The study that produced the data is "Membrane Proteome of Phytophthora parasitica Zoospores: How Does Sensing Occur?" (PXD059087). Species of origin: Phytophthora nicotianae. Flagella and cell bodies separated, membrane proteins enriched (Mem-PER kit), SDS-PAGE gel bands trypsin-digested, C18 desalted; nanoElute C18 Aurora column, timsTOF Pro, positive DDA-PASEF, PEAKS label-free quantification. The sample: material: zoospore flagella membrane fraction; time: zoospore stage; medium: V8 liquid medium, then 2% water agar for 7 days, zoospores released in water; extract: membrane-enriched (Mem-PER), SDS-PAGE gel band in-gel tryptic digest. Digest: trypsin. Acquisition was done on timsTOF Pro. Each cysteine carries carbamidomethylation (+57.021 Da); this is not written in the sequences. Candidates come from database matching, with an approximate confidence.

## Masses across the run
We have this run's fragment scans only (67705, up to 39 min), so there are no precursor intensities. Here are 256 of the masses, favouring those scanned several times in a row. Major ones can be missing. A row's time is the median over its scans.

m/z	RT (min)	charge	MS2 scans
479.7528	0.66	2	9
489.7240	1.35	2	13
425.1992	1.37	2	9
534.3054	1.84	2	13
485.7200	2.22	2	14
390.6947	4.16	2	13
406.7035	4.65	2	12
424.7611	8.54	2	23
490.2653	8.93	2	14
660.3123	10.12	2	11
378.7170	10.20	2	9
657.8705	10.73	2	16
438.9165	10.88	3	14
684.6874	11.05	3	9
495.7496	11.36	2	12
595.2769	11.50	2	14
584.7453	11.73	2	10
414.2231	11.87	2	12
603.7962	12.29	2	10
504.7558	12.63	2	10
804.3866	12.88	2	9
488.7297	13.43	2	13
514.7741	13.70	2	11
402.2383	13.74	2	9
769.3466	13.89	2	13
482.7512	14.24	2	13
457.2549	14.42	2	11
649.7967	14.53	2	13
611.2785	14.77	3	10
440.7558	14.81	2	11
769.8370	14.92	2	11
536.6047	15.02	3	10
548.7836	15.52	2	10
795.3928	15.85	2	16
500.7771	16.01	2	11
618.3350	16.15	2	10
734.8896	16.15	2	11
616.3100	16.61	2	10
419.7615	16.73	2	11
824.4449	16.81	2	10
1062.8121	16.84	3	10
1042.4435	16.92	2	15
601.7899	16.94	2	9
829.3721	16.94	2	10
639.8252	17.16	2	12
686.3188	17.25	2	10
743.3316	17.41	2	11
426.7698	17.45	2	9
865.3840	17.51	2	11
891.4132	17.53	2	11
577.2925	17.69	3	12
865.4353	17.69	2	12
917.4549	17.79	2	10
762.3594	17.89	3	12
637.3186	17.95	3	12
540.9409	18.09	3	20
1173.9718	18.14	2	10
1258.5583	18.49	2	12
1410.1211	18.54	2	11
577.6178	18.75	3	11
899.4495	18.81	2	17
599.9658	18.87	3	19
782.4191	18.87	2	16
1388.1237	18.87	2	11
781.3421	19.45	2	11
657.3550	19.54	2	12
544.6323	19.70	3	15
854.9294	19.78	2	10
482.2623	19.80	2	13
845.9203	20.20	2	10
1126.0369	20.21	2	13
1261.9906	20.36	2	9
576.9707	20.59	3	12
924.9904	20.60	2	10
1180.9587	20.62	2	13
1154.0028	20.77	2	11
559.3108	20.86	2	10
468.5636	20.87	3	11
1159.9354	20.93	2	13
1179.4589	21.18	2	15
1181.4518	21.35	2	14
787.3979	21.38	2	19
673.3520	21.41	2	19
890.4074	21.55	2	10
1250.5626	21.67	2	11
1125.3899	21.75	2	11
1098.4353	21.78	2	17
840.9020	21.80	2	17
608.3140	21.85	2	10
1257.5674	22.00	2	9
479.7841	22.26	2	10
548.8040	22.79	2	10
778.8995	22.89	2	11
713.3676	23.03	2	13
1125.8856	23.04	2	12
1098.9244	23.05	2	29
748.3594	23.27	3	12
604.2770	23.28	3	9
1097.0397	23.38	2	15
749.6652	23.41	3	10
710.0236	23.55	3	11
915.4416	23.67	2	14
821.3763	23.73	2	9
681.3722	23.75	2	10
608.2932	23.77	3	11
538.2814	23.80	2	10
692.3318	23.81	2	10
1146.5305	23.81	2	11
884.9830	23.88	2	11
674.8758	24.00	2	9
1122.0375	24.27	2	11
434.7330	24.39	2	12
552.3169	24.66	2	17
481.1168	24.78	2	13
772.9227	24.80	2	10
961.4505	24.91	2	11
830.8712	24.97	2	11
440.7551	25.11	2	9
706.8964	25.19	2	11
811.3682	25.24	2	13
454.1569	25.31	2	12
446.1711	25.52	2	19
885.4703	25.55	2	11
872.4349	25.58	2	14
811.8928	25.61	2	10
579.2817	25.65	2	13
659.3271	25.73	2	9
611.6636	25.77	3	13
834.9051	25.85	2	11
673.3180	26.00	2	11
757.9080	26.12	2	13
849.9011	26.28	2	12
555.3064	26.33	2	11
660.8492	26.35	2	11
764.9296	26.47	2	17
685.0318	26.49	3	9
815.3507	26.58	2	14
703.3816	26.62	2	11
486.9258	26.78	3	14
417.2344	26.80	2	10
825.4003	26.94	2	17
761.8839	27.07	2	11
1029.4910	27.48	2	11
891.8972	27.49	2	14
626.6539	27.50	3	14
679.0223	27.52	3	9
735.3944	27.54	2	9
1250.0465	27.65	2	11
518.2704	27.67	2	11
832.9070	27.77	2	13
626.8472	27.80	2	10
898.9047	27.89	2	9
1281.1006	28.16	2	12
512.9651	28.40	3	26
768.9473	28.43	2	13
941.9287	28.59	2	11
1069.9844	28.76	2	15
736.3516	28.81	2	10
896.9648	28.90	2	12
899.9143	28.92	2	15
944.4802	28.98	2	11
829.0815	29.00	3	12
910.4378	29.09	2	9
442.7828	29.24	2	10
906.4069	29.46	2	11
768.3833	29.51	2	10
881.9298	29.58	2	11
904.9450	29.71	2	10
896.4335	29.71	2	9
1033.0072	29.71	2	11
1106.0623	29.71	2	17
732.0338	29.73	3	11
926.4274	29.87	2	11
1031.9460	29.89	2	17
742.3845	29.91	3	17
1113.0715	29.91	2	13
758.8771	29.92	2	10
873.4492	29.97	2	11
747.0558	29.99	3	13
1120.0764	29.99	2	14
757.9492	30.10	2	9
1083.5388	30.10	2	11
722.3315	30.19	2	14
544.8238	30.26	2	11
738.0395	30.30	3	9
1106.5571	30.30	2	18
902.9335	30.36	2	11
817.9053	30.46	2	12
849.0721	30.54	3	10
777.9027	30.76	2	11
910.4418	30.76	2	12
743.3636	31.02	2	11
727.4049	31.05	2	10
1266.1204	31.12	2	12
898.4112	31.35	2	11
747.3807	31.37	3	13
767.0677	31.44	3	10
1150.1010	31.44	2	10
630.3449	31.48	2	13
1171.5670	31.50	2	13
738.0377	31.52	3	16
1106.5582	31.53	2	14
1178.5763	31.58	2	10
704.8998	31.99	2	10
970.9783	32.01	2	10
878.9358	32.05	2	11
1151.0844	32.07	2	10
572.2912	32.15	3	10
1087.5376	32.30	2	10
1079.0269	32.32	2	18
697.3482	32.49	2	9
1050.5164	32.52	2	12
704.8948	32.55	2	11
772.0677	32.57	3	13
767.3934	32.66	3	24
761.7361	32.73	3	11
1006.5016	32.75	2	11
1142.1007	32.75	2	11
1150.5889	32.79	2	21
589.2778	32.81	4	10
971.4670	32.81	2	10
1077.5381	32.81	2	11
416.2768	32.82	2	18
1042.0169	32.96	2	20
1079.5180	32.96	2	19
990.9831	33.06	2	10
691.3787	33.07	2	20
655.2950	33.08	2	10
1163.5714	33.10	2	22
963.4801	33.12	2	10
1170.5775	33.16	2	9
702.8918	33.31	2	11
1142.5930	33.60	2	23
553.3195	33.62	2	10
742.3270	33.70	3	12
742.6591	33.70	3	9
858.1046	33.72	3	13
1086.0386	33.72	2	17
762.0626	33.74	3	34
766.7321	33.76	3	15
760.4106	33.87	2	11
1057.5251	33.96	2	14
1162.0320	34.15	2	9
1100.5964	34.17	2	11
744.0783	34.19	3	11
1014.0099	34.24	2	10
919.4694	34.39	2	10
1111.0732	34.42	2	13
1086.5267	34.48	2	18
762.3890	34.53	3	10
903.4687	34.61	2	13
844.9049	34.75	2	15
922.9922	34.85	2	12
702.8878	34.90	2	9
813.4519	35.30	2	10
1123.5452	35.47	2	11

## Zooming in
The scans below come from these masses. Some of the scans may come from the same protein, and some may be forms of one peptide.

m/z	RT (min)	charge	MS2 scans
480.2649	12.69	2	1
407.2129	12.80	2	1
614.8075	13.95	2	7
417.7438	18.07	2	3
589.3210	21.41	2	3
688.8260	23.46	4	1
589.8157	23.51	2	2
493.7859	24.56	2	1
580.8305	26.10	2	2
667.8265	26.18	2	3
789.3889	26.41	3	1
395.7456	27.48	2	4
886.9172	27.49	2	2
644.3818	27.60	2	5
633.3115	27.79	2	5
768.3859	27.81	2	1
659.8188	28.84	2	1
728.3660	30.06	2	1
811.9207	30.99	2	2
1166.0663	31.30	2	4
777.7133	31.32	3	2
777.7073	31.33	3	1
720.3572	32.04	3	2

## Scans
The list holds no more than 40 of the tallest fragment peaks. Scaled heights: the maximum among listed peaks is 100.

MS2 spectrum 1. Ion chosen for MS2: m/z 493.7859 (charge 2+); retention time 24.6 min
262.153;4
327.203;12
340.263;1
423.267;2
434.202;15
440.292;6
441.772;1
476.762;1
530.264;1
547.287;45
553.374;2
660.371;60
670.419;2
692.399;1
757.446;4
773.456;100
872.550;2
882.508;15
Peak assignments: y2 = 262.153; y4 = 434.202; y5 = 547.287; y6 = 660.371; y7 = 773.456; b3 = 327.203; b4 = 440.292; b5 = 553.374; y5-NH3 = 530.264; b4-NH3 = 423.267; int(LLL) = 340.263
Peptide: NVLLLGDSR (confident, 99%)
Protein: 5'-nucleotidase (L914_03421, W2NWC8)

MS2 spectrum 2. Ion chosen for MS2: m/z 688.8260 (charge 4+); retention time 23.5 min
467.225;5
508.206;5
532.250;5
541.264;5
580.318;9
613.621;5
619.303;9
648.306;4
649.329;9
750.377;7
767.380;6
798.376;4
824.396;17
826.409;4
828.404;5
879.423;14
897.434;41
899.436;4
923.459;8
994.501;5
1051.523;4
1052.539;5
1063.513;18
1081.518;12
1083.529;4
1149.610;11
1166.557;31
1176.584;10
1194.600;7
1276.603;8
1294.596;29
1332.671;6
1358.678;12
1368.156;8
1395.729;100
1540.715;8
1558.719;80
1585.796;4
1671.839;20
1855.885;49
Peak assignments: y6 = 767.380; y7 = 824.396; y8 = 923.459; y10 = 1051.523; y11 = 1166.557; y12 = 1294.596; y14 = 1558.719; y17 = 1855.885; y17 3+ = 619.303; y23 2+ = 1276.603; b4 = 467.225; b5 = 580.318; b8 = 897.434; b9 = 994.501; b10 = 1081.518; b10 2+ = 541.264; b11 = 1194.600; y14-H2O = 1540.715; b6-H2O = 649.329; b7-H2O = 750.377; b8-H2O = 879.423; b10-H2O = 1063.513; b10-H2O 2+ = 532.250; b11-H2O = 1176.584; int(YTQD) = 508.206
Peptide: VTEHLSTEPSLYTQDGAVGSFKDDR (probable, 90%)
Protein: Phosphoenolpyruvate carboxykinase (ATP) (AM587_10014422, A0A0W8DW77)

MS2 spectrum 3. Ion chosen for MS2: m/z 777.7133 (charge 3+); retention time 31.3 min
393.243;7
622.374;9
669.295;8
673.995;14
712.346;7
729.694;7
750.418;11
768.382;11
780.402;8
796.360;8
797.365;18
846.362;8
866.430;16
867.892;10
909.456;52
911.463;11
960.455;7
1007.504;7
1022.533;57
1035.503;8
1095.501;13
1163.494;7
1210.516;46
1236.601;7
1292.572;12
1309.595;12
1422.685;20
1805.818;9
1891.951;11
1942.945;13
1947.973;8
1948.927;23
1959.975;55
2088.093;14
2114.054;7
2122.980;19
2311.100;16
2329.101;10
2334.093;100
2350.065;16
Peak assignments: y8 = 866.430; y10 = 1095.501; y11 = 1210.516; y12 = 1309.595; y13 = 1422.685; y14 2+ = 768.382; y18 = 1959.975; b7 = 796.360; b8 = 909.456; b9 = 1022.533; y12-NH3 = 1292.572; y18-NH3 = 1942.945; y19-H2O 2+ = 1035.503
Peptide: DQQPQAQLLVDNDDEGATFVK (probable, 90%)
Protein: Phosphoenolpyruvate carboxykinase (ATP) (AM587_10014422, A0A0W8DW77)

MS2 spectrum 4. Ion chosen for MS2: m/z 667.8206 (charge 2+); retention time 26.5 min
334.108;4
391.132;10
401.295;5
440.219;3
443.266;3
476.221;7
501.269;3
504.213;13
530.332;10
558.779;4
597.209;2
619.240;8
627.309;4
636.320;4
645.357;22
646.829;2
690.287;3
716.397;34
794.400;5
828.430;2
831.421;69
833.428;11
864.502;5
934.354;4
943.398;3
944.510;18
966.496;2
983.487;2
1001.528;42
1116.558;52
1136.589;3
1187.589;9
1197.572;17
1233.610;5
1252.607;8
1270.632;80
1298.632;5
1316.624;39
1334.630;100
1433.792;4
Peak assignments: y3 = 401.295; y4 = 530.332; y5 = 645.357; y6 = 716.397; y7 = 831.421; y8 = 944.510; y9 = 1001.528; y9 2+ = 501.269; y10 = 1116.558; y10 2+ = 558.779; y11 = 1187.589; b3 = 334.108; b4 = 391.132; b5 = 504.213; b6 = 619.240; b7 = 690.287; b9 = 934.354; b5-CH4SO = 440.219; a5 = 476.221; p = 1334.630
Peptide: M[Oxidation]ADGLDADEIIR (confident, 99%)
Protein: 5'-nucleotidase (L914_03421, W2NWC8)

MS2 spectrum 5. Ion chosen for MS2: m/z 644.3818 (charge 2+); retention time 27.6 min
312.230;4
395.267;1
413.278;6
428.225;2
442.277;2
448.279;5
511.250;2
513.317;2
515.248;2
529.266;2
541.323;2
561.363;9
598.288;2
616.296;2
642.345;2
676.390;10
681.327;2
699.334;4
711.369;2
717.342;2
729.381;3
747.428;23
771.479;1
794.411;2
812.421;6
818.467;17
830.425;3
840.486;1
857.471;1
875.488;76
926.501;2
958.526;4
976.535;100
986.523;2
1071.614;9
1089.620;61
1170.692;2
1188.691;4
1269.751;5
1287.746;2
Peak assignments: y4 = 448.279; y5 = 561.363; y6 = 676.390; y7 = 747.428; y8 = 818.467; y9 = 875.488; y10 = 976.535; y11 = 1089.620; y12 = 1188.691; b3 = 312.230; b4 = 413.278; b9 = 840.486; y9-H2O = 857.471; y10-H2O = 958.526; y11-H2O = 1071.614; b4-H2O = 395.267
Peptide: VVITGAADLSTIK (confident, 99%)
Protein: Phosphoenolpyruvate carboxykinase (ATP) (AM587_10014422, A0A0W8DW77)

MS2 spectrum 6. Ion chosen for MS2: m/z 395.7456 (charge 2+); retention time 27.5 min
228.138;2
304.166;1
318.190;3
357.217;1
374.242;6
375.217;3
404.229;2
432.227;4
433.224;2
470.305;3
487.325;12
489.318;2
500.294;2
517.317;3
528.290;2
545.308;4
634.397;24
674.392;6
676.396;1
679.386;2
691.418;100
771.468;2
Peak assignments: y3 = 374.242; y4 = 487.325; y5 = 634.397; y6 = 691.418; b3 = 304.166; y3-NH3 = 357.217; y4-NH3 = 470.305; y6-NH3 = 674.392; int(GFLN) = 432.227
Peptide: VGFLNLK (probable, 95%)
Protein: 5'-nucleotidase (L914_03421, W2NWC8)

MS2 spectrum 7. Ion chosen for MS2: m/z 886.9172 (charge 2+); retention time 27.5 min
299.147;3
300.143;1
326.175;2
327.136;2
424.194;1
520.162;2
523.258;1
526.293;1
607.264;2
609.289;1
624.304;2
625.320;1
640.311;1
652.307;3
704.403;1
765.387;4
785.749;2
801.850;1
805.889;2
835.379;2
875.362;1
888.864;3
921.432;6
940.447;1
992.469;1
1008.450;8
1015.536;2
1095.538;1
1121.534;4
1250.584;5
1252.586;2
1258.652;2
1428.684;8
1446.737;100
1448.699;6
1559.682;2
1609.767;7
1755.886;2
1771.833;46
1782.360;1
Peak assignments: y5 = 607.264; y8 = 921.432; y9 = 1008.450; y10 = 1121.534; y11 = 1250.584; y14 = 1609.767; b2 = 327.136; b3 = 424.194; b4 = 523.258; b5 = 652.307; b6 = 765.387; y13-H2O = 1428.684; a2 = 299.147; a5 = 624.304; int(PVE) = 326.175; int(PVEIS) = 526.293
Peptide: YYPVEISSNLSDEEK (confident, 99%)
Protein: 5'-nucleotidase (L914_03421, W2NWC8)

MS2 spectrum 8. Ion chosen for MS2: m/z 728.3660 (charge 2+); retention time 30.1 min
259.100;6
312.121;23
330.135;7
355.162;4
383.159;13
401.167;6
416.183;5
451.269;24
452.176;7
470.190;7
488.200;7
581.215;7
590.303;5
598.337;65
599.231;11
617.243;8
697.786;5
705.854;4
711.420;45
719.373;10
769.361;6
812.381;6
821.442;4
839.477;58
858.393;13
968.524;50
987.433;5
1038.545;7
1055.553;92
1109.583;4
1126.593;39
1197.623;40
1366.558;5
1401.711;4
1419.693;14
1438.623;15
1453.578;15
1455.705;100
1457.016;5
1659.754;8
Peak assignments: y3 = 451.269; y4 = 598.337; y5 = 711.420; y6 = 839.477; y7 = 968.524; y8 = 1055.553; y9 = 1126.593; y10 = 1197.623; b3 = 330.135; b4 = 401.167; b5 = 488.200; b6 = 617.243; b8 = 858.393; b3-H2O = 312.121; b4-H2O = 383.159; b5-H2O = 470.190; b6-H2O = 599.231; b9-H2O = 987.433
Peptide: EEAASEQIFYLR (confident, 99%)
Protein: DUF4515 domain-containing protein (L914_09223, W2NB38)

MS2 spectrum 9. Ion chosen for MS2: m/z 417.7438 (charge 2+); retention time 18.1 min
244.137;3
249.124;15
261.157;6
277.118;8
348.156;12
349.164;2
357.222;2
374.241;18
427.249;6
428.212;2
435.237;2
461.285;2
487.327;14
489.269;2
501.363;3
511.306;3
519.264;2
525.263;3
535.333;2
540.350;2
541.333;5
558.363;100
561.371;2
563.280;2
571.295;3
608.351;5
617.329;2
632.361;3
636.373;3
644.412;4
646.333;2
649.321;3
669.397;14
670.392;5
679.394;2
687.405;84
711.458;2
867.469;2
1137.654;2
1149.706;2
Peak assignments: y2 = 261.157; y3 = 374.241; y4 = 487.327; y5 = 558.363; y6 = 687.405; b2 = 277.118; b3 = 348.156; y5-NH3 = 541.333; y6-H2O = 669.397; a2 = 249.124
Peptide: FEALLNK (confident, 99%)
Protein: Phosphoenolpyruvate carboxykinase (ATP) (AM587_10014422, A0A0W8DW77)

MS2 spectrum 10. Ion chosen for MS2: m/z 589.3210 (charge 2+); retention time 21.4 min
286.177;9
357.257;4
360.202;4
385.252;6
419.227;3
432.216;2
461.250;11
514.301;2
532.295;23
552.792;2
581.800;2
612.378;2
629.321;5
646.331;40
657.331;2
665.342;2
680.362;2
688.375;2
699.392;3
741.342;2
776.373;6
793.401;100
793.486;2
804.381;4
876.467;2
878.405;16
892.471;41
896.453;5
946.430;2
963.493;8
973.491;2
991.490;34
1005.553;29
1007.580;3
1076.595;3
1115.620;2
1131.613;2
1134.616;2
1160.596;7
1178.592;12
Peak assignments: y4 = 360.202; y5 = 461.250; y7 = 646.331; y8 = 793.401; y9 = 892.471; y10 = 1005.553; y11 = 1076.595; b3 = 286.177; y8-NH3 = 776.373; b5-H2O = 514.301; b7-H2O = 699.392
Peptide: TALVFNATGAGR (confident, 99%)
Protein: Phosphoenolpyruvate carboxykinase (ATP) (AM587_10014422, A0A0W8DW77)

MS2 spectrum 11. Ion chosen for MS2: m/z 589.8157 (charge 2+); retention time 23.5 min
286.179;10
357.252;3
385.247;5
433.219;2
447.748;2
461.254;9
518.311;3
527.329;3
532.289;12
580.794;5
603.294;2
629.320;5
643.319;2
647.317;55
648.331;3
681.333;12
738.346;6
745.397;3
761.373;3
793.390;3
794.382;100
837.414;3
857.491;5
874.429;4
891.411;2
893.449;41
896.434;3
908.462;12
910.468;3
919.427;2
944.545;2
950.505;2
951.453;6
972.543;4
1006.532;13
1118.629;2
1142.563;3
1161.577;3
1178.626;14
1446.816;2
Relative to scan 10, this peptide measures about 0.99 Da heavier. The peaks in common include that scan's b3 and y5. Shifted by that mass: that scan's y7 to 647.317, y8 to 794.382, y9 to 893.449, y10 to 1006.532.
Peak assignments: y5 = 461.254; y6 = 532.289; y7 = 647.317; y8 = 794.382; y9 = 893.449; y10 = 1006.532; b3 = 286.179; b4 = 385.247; a4 = 357.252; p = 1178.626
Peptide: TALVFN[Deamidated]ATGAGR (confident, 99%)
Protein: Phosphoenolpyruvate carboxykinase (ATP) (AM587_10014422, A0A0W8DW77)

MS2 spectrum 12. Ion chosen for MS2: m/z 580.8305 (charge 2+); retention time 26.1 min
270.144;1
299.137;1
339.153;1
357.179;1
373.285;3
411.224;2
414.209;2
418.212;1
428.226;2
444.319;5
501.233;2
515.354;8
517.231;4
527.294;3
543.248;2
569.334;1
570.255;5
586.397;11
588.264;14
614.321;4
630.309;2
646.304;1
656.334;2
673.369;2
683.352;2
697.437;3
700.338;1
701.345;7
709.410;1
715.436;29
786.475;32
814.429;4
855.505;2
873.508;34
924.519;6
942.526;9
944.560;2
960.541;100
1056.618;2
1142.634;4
Peak assignments: y3 = 373.285; y4 = 444.319; y5 = 515.354; y6 = 586.397; y7 = 715.436; y8 = 786.475; y9 = 873.508; y10 = 960.541; b7 = 646.304; y7-H2O = 697.437; y9-H2O = 855.505; y10-H2O = 942.526; b3-H2O = 270.144; b4-H2O = 357.179
Peptide: SISSAEAAALLK (confident, 99%)
Protein: Phosphoenolpyruvate carboxykinase (ATP) (AM587_10014422, A0A0W8DW77)

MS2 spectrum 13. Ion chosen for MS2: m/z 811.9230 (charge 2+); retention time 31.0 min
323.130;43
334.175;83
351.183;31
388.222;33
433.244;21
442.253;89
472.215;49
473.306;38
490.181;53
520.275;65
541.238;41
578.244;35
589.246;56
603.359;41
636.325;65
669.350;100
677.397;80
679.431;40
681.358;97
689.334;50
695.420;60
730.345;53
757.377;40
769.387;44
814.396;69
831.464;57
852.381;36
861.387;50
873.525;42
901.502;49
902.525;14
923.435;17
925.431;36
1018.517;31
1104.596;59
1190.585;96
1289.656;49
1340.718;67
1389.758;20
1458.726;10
Peak assignments: y5 = 473.306; y9 = 901.502; y12 = 1190.585; y13 = 1289.656; b3 = 334.175; b4 = 433.244; b5 = 520.275; y13-H2O 2+ = 636.325
Peptide: SFVVSSDAEVEAALAK (probable, 90%)
Protein: Phosphoenolpyruvate carboxykinase (ATP) (AM587_10014422, A0A0W8DW77)

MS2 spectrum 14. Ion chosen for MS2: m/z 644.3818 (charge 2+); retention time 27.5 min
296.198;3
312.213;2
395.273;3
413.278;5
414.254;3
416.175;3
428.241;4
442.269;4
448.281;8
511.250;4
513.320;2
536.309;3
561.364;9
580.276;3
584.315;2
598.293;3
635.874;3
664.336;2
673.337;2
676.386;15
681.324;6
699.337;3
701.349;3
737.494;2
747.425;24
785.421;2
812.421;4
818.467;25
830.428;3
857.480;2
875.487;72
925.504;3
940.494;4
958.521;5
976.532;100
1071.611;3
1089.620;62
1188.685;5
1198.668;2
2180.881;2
Same precursor as scan 5 and at about the same time. The peaks in common include scan 5's y5, y6, y7, y8, y9, y10, y11 and y12.
Peak assignments: y4 = 448.281; y5 = 561.364; y6 = 676.386; y7 = 747.425; y8 = 818.467; y9 = 875.487; y10 = 976.532; y11 = 1089.620; y12 = 1188.685; b4 = 413.278; y9-H2O = 857.480; y10-H2O = 958.521; y11-H2O = 1071.611; y11-H2O 2+ = 536.309; b4-H2O = 395.273; p-NH3 2+ = 635.874
Peptide: VVITGAADLSTIK (confident, 99%)
Protein: Phosphoenolpyruvate carboxykinase (ATP) (AM587_10014422, A0A0W8DW77)

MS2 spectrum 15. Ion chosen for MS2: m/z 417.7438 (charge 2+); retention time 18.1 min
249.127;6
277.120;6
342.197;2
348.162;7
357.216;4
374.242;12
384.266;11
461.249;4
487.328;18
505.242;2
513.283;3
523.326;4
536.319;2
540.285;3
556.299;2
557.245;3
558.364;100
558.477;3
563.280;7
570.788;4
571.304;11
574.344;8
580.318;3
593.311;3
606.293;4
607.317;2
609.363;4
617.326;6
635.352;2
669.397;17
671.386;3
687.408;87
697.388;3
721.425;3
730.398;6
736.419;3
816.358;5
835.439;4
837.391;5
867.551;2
The same precursor as scan 9 and at about the same time. Shared peaks include scan 9's b2, y3, y4, y5 and y6.
Peak assignments: y3 = 374.242; y4 = 487.328; y5 = 558.364; y6 = 687.408; b2 = 277.120; y3-NH3 = 357.216; y6-H2O = 669.397; a2 = 249.127
Peptide: FEALLNK (confident, 99%)
Protein: Phosphoenolpyruvate carboxykinase (ATP) (AM587_10014422, A0A0W8DW77)

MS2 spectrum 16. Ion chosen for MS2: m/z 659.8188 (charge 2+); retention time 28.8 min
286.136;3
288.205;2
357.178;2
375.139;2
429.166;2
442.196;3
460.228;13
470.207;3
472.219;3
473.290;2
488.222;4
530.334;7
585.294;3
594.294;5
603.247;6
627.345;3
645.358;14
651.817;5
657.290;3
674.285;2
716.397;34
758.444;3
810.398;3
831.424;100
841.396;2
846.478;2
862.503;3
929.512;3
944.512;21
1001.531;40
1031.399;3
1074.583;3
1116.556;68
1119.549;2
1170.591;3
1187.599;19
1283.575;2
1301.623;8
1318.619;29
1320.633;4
Relative to scan 4, this peptide measures about 16.00 Da lighter. Shared peaks include scan 4's y4, y5, y6, y7, y8, y9, y10 and y11. Shifted by that mass: that scan's b5 to 488.222, b6 to 603.247, b7 to 674.285.
Peak assignments: y2 = 288.205; y4 = 530.334; y5 = 645.358; y6 = 716.397; y7 = 831.424; y8 = 944.512; y9 = 1001.531; y10 = 1116.556; y11 = 1187.599; y11 2+ = 594.294; b4 = 375.139; b5 = 488.222; b6 = 603.247; b7 = 674.285; y5-H2O = 627.345; y11-H2O 2+ = 585.294; b5-H2O = 470.207; a5 = 460.228; int(ADGL) = 357.178
Peptide: MADGLDADEIIR (confident, 99%)
Protein: 5'-nucleotidase (L914_03421, W2NWC8)

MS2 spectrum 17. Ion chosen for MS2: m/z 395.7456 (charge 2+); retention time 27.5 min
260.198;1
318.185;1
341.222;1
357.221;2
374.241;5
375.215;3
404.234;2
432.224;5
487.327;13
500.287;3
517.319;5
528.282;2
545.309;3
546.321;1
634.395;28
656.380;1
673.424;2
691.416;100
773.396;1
Same precursor as scan 6 and at about the same time. The peaks in common include that scan's y3, y4, y5 and y6.
Peak assignments: y2 = 260.198; y3 = 374.241; y4 = 487.327; y5 = 634.395; y6 = 691.416; int(GFL) = 318.185; int(LNL) = 341.222; int(GFLN) = 432.224
Peptide: VGFLNLK (confident, 99%)
Protein: 5'-nucleotidase (L914_03421, W2NWC8)

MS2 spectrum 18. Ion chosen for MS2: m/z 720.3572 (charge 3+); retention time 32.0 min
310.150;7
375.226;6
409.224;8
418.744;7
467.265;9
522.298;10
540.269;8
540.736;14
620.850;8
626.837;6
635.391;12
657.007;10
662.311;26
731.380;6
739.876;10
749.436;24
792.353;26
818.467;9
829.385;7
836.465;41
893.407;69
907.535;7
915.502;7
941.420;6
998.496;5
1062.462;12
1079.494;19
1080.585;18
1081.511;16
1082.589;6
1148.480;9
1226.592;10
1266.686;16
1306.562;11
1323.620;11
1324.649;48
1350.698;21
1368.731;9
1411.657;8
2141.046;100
Peak assignments: y3 = 375.226; y6 = 792.353; y7 = 893.407; y8 = 1079.494; y10 = 1323.620; y10 2+ = 662.311; b3 = 310.150; b4 = 409.224; b5 = 522.298; b6 = 635.391; b7 = 749.436; b8 = 836.465; b8 2+ = 418.744; b9 2+ = 467.265; b10 = 1080.585; b11 = 1266.686; y8-NH3 = 1062.462; y10-NH3 = 1306.562; b8-H2O = 818.467; b9-H2O = 915.502; b12-NH3 = 1350.698; b13-H2O 2+ = 739.876
Peptide: TAHVLLNSPFWTECQLDK (confident, 99%)
Protein: 5'-nucleotidase (L914_03421, W2NWC8)

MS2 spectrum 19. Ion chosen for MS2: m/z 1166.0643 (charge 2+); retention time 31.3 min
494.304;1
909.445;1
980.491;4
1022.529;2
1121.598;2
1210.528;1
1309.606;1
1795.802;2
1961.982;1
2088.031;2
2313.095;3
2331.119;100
The same neutral mass as scan 3, at another charge and at about the same time. Shared peaks include scan 3's b8, b9, y11 and y12.
Peak assignments: y4 = 494.304; y11 = 1210.528; y12 = 1309.606; y18 2+ = 980.491; y19 = 2088.031; b8 = 909.445; b9 = 1022.529; b10 = 1121.598; p = 2331.119
Peptide: DQQPQAQLLVDNDDEGATFVK (probable, 90%)
Protein: Phosphoenolpyruvate carboxykinase (ATP) (AM587_10014422, A0A0W8DW77)

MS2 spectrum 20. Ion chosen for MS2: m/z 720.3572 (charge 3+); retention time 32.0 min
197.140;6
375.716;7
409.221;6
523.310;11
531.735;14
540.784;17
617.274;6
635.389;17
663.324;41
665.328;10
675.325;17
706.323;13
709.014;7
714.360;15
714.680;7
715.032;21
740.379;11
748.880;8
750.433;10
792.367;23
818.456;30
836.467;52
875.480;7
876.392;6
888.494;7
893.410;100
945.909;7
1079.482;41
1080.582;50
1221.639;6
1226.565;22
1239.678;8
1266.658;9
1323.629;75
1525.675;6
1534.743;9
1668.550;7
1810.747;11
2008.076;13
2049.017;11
Same precursor as scan 18 and at about the same time. Shared peaks include scan 18's b6, b8, b10, b11, y6, y7, y8 and y10.
Peak assignments: y5 = 663.324; y6 = 792.367; y7 = 893.410; y8 = 1079.482; y9 = 1226.565; y10 = 1323.629; b4 = 409.221; b6 = 635.389; b8 = 836.467; b10 = 1080.582; b11 = 1266.658; b13 2+ = 748.880; y7-NH3 = 876.392; y8-NH3 2+ = 531.735; b8-H2O = 818.456; b13-NH3 2+ = 740.379; p-H2O 3+ = 714.360; p-NH3 3+ = 714.680
Peptide: TAHVLLNSPFWTECQLDK (probable, 90%)
Protein: 5'-nucleotidase (L914_03421, W2NWC8)

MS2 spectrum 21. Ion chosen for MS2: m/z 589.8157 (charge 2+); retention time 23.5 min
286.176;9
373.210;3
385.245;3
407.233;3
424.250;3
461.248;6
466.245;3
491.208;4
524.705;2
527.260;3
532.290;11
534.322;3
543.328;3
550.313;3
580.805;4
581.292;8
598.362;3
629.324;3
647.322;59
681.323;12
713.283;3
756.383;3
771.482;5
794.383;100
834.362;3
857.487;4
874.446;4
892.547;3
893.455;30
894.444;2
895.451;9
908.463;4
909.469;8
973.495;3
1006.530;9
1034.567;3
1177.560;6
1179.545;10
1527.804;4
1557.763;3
Same precursor as scan 11 and at about the same time. The peaks in common include that scan's b3, b4, y5, y6, y7, y8, y9 and y10.
Peak assignments: y5 = 461.248; y6 = 532.290; y7 = 647.322; y8 = 794.383; y9 = 893.455; y10 = 1006.530; b3 = 286.176; b4 = 385.245; b6-H2O = 629.324; p-H2O 2+ = 580.805; p-NH3 2+ = 581.292
Peptide: TALVFN[Deamidated]ATGAGR (confident, 99%)
Protein: Phosphoenolpyruvate carboxykinase (ATP) (AM587_10014422, A0A0W8DW77)

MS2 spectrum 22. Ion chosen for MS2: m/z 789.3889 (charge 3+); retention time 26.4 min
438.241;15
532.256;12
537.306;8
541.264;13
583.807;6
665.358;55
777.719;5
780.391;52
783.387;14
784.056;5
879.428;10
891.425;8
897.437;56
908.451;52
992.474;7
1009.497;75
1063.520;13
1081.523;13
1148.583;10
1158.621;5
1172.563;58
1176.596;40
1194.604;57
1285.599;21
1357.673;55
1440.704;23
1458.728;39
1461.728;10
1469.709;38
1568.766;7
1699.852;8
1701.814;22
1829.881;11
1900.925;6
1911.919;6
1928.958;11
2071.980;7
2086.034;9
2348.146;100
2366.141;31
Compared with scan 2, this peptide measures about 386.13 Da lighter. Recurring here: that scan's b8, b10, b10 2+ and b11. Moved by the same mass: that scan's y12 to 908.451 (y9 here), y14 to 1172.563 (y11 here).
Peak assignments: y4 = 438.241; y5 = 537.306; y7 = 665.358; y8 = 780.391; y9 = 908.451; y10 = 1009.497; y11 = 1172.563; y16 = 1699.852; b8 = 897.437; b10 = 1081.523; b10 2+ = 541.264; b11 = 1194.604; b12 = 1357.673; b13 = 1458.728; b15 = 1701.814; b17 = 1829.881; b18 = 1928.958; y9-NH3 = 891.425; y10-NH3 = 992.474; b8-H2O = 879.428; b10-H2O = 1063.520; b10-H2O 2+ = 532.256; b11-H2O = 1176.596; b13-H2O = 1440.704; b14-H2O = 1568.766; b18-NH3 = 1911.919; p-H2O 3+ = 783.387
Peptide: VTEHLSTEPSLYTQDGAVGSFK (probable, 90%)
Protein: Phosphoenolpyruvate carboxykinase (ATP) (AM587_10014422, A0A0W8DW77)

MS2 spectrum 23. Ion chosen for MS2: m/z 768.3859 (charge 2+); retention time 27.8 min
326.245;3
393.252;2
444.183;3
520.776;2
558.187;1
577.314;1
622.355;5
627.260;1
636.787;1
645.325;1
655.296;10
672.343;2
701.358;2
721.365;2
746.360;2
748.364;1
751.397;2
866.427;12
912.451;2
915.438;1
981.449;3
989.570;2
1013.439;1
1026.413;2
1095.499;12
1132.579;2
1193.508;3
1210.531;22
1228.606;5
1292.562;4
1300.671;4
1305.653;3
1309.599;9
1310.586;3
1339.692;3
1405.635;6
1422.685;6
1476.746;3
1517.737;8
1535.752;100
Compared with scan 19, this peptide measures about 795.36 Da lighter. The peaks in common include scan 19's y11 and y12. Shifted by that mass: that scan's b10 to 326.245 (b3 here).
Peak assignments: y3 = 393.252; y6 = 622.355; y7 = 751.397; y8 = 866.427; y9 = 981.449; y10 = 1095.499; y11 = 1210.531; y12 = 1309.599; y12 2+ = 655.296; y13 = 1422.685; b3 = 326.245; y11-NH3 = 1193.508; y12-NH3 = 1292.562; y13-NH3 = 1405.635
Peptide: LLVDNDDEGATFVK (confident, 99%)
Protein: Phosphoenolpyruvate carboxykinase (ATP) (AM587_10014422, A0A0W8DW77)

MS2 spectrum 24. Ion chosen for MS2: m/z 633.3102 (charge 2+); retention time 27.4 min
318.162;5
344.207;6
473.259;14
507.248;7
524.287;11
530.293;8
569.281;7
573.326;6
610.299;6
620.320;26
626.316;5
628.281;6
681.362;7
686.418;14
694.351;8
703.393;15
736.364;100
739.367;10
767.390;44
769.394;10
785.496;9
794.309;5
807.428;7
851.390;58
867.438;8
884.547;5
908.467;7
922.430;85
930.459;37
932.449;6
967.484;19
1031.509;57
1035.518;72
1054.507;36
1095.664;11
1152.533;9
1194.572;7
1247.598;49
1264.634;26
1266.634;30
Peak assignments: y4 = 524.287; y6 = 736.364; y7 = 851.390; y8 = 922.430; y9 = 1035.518; b3 = 344.207
Peptide: MVIADPDTFTR (probable, 90%)
Protein: 5'-nucleotidase (L914_03421, W2NWC8)

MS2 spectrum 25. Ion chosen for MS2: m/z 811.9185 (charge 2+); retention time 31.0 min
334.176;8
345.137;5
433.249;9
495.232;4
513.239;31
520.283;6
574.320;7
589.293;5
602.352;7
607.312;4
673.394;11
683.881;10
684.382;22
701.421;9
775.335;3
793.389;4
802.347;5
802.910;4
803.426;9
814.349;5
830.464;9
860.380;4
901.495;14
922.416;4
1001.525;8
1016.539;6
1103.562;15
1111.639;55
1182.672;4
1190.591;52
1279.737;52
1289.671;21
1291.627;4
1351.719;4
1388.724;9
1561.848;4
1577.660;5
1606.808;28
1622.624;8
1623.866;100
The same precursor as scan 13 and at about the same time. The peaks in common include that scan's b3, b4, b5, y9, y12 and y13.
Peak assignments: y6 = 602.352; y7 = 701.421; y8 = 830.464; y9 = 901.495; y10 = 1016.539; y11 = 1103.562; y12 = 1190.591; y13 = 1289.671; y14 = 1388.724; b3 = 334.176; b4 = 433.249; b5 = 520.283; b6 = 607.312; b9 = 922.416; y7-NH3 = 684.382; b6-H2O = 589.293; p-H2O 2+ = 802.910
Peptide: SFVVSSDAEVEAALAK (confident, 99%)
Protein: Phosphoenolpyruvate carboxykinase (ATP) (AM587_10014422, A0A0W8DW77)

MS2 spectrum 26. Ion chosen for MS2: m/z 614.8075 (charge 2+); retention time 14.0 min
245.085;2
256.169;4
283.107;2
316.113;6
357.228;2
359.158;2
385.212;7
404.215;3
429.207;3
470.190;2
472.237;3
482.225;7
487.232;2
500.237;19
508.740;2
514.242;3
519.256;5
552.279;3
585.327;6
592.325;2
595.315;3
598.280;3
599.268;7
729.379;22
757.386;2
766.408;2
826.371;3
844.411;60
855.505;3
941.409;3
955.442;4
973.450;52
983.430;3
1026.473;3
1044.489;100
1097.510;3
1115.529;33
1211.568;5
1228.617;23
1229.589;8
Peak assignments: y3 = 404.215; y6 = 729.379; y7 = 844.411; y8 = 973.450; y8 2+ = 487.232; y9 = 1044.489; y10 = 1115.529; b3 = 256.169; b4 = 385.212; b5 = 500.237; y5-H2O = 598.280; y5-NH3 = 599.268; y8-H2O = 955.442; y9-H2O = 1026.473; y9-NH3 2+ = 514.242; y10-H2O = 1097.510; b5-H2O = 482.225; b6-H2O = 595.315; p = 1228.617; int(AED) = 316.113; int(PDEQ) = 470.190
Peptide: IAAEDIPDEQK (confident, 99%)
Protein: 5'-nucleotidase (L914_03421, W2NWC8)

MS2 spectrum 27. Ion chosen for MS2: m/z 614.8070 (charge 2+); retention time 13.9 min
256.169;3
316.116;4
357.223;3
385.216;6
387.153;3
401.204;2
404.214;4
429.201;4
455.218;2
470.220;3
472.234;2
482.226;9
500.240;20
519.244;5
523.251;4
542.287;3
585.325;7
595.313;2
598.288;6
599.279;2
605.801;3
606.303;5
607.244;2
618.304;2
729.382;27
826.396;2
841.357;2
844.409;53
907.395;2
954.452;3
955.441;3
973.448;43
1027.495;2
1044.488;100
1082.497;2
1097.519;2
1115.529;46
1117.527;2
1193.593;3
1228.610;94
Same precursor as scan 26 and at about the same time. Recurring here: that scan's b4, b5, y3, y6, y7, y8, y9 and y10.
Peak assignments: y3 = 404.214; y4 = 519.244; y6 = 729.382; y7 = 844.409; y8 = 973.448; y9 = 1044.488; y10 = 1115.529; b3 = 256.169; b4 = 385.216; b5 = 500.240; b9 = 954.452; b10 = 1082.497; y5-H2O = 598.288; y5-NH3 = 599.279; y7-H2O = 826.396; y8-H2O = 955.441; y10-H2O = 1097.519; b5-H2O = 482.226; b6-H2O = 595.313; p-H2O 2+ = 605.801; p-NH3 2+ = 606.303; p = 1228.610; int(AED) = 316.116; int(AAED) = 387.153; int(AEDI) = 429.201; int(EDIP) = 455.218
Peptide: IAAEDIPDEQK (confident, 99%)
Protein: 5'-nucleotidase (L914_03421, W2NWC8)

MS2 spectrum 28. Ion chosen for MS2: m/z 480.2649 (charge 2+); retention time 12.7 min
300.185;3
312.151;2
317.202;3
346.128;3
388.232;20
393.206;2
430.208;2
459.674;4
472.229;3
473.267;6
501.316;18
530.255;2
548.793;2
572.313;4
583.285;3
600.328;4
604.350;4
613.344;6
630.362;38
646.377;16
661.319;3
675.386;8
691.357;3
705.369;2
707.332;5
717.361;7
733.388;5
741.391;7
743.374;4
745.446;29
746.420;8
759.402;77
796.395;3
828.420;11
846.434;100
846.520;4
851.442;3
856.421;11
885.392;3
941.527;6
Peak assignments: y4 = 388.232; y5 = 501.316; y6 = 630.362; y7 = 759.402; y8 = 846.434; y7-H2O = 741.391; y8-H2O = 828.420; int(SEE) = 346.128
Peptide: LSEELAAAR (confident, 98%)
Protein: DUF4515 domain-containing protein (L914_09223, W2NB38)

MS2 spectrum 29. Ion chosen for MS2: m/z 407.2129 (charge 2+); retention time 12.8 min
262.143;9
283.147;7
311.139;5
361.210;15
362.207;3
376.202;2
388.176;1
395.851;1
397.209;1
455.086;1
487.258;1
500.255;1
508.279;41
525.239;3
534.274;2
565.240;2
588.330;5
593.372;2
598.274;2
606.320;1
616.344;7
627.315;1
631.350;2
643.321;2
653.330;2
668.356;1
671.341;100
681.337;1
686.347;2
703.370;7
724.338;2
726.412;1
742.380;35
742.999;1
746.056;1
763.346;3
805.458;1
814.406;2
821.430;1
Peak assignments: y2 = 262.143; y3 = 361.210; y4 = 508.279; y5 = 671.341; y6 = 742.380; y5-H2O = 653.330; b5-H2O = 534.274; int(YF-CO) = 283.147; int(YF) = 311.139; int(YFVD) = 525.239
Peptide: AAYFVDK (confident, 99%)
Protein: Phosphoenolpyruvate carboxykinase (ATP) (AM587_10014422, A0A0W8DW77)

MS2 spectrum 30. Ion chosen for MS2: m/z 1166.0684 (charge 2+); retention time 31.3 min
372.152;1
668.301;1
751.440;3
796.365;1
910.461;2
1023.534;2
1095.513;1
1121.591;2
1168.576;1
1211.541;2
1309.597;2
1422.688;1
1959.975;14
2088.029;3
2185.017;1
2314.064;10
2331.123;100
The same neutral mass as scan 3, at another charge and at about the same time. Recurring here: scan 3's b7, y10, y12, y13 and y18.
Peak assignments: y10 = 1095.513; y12 = 1309.597; y13 = 1422.688; y18 = 1959.975; y19 = 2088.029; b3 = 372.152; b6 = 668.301; b7 = 796.365; b10 = 1121.591; b20 = 2185.017; p = 2331.123
Peptide: DQQPQAQLLVDNDDEGATFVK (probable, 90%)
Protein: Phosphoenolpyruvate carboxykinase (ATP) (AM587_10014422, A0A0W8DW77)

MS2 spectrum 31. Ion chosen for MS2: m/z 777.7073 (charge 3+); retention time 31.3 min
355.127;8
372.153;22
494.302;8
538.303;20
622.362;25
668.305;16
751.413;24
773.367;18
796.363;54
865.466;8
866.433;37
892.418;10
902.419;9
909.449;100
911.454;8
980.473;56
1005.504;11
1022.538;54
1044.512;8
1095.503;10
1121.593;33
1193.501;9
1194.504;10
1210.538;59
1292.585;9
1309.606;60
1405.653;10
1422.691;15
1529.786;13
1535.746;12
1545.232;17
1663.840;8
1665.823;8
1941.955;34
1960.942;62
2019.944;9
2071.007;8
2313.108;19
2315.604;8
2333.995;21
Same neutral mass as scan 19, at another charge and at about the same time. Recurring here: that scan's b8, b9, b10, y4, y11 and y12.
Peak assignments: y4 = 494.302; y6 = 622.362; y7 = 751.413; y8 = 866.433; y10 = 1095.503; y11 = 1210.538; y12 = 1309.606; y13 = 1422.691; y14 = 1535.746; y15 = 1663.840; y19 2+ = 1044.512; b3 = 372.153; b6 = 668.305; b7 = 796.363; b8 = 909.449; b9 = 1022.538; b10 = 1121.593; y11-NH3 = 1193.501; y12-NH3 = 1292.585; y13-NH3 = 1405.653; y18-H2O = 1941.955; y19-NH3 = 2071.007; b3-NH3 = 355.127; b8-NH3 = 892.418; b9-NH3 = 1005.504; int(PQAQL) = 538.303; y11-NH3 13C = 1194.504
Peptide: DQQPQAQLLVDNDDEGATFVK (confident, 99%)
Protein: Phosphoenolpyruvate carboxykinase (ATP) (AM587_10014422, A0A0W8DW77)

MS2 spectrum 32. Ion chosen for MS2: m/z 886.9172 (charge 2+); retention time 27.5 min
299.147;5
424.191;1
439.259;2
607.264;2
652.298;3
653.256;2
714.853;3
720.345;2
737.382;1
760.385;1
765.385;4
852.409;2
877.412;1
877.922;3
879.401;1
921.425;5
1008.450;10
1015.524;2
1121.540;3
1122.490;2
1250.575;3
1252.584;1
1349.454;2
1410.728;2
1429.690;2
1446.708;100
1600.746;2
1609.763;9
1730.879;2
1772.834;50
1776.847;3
Same precursor as scan 7 and at about the same time. The peaks in common include scan 7's b5, b6, y5, y8, y9, y10, y11 and y14.
Peak assignments: y5 = 607.264; y6 = 720.345; y8 = 921.425; y9 = 1008.450; y10 = 1121.540; y11 = 1250.575; y13 = 1446.708; y14 = 1609.763; b3 = 424.191; b5 = 652.298; b6 = 765.385; b7 = 852.409; y13-NH3 = 1429.690; y13-H2O 2+ = 714.853; p-H2O 2+ = 877.922; p = 1772.834; int(PVEI) = 439.259
Peptide: YYPVEISSNLSDEEK (confident, 99%)
Protein: 5'-nucleotidase (L914_03421, W2NWC8)

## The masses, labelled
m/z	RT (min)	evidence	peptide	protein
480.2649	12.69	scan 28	LSEELAAAR	DUF4515 domain-containing protein (W2NB38)
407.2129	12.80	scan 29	AAYFVDK	Phosphoenolpyruvate carboxykinase (ATP) (A0A0W8DW77)
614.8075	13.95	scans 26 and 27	IAAEDIPDEQK	5'-nucleotidase (W2NWC8)
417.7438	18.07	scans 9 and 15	FEALLNK	Phosphoenolpyruvate carboxykinase (ATP) (A0A0W8DW77)
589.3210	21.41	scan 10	TALVFNATGAGR	Phosphoenolpyruvate carboxykinase (ATP) (A0A0W8DW77)
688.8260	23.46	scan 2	VTEHLSTEPSLYTQDGAVGSFKDDR	Phosphoenolpyruvate carboxykinase (ATP) (A0A0W8DW77)
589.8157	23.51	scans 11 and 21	TALVFN[Deamidated]ATGAGR	Phosphoenolpyruvate carboxykinase (ATP) (A0A0W8DW77)
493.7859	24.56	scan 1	NVLLLGDSR	5'-nucleotidase (W2NWC8)
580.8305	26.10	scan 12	SISSAEAAALLK	Phosphoenolpyruvate carboxykinase (ATP) (A0A0W8DW77)
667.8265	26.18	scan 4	M[Oxidation]ADGLDADEIIR	5'-nucleotidase (W2NWC8)
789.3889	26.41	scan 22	VTEHLSTEPSLYTQDGAVGSFK	Phosphoenolpyruvate carboxykinase (ATP) (A0A0W8DW77)
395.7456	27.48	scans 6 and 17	VGFLNLK	5'-nucleotidase (W2NWC8)
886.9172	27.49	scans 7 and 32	YYPVEISSNLSDEEK	5'-nucleotidase (W2NWC8)
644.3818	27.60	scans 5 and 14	VVITGAADLSTIK	Phosphoenolpyruvate carboxykinase (ATP) (A0A0W8DW77)
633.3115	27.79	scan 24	MVIADPDTFTR	5'-nucleotidase (W2NWC8)
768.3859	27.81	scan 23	LLVDNDDEGATFVK	Phosphoenolpyruvate carboxykinase (ATP) (A0A0W8DW77)
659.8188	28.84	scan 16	MADGLDADEIIR	5'-nucleotidase (W2NWC8)
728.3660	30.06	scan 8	EEAASEQIFYLR	DUF4515 domain-containing protein (W2NB38)
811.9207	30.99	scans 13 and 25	SFVVSSDAEVEAALAK	Phosphoenolpyruvate carboxykinase (ATP) (A0A0W8DW77)
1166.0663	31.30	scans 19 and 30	DQQPQAQLLVDNDDEGATFVK	Phosphoenolpyruvate carboxykinase (ATP) (A0A0W8DW77)
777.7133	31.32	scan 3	DQQPQAQLLVDNDDEGATFVK	Phosphoenolpyruvate carboxykinase (ATP) (A0A0W8DW77)
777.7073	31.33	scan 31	DQQPQAQLLVDNDDEGATFVK	Phosphoenolpyruvate carboxykinase (ATP) (A0A0W8DW77)
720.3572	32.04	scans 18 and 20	TAHVLLNSPFWTECQLDK	5'-nucleotidase (W2NWC8)

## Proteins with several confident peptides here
- Scans 1, 4, 6, 7, 16, 17, 18, 20, 24, 26, 27 and 32: 7 peptides of 5'-nucleotidase (L914_03421, W2NWC8). These scans cover residues 48-58, 126-140, 223-233, 268-285, 288-296 and 301-319 of its 358 residues.
- Scans 2, 3, 5, 9, 10, 11, 12, 13, 14, 15, 19, 21, 22, 23, 25, 29, 30 and 31: 10 peptides of Phosphoenolpyruvate carboxykinase (ATP) (AM587_10014422, A0A0W8DW77). These scans cover residues 107-131, 177-210, 242-253, 317-323, 330-341, 352-358 and 363-378 of its 379 residues.
- Scans 8 and 28: 2 peptides of DUF4515 domain-containing protein (L914_09223, W2NB38). These scans cover residues 77-85 and 114-125 of its 521 residues.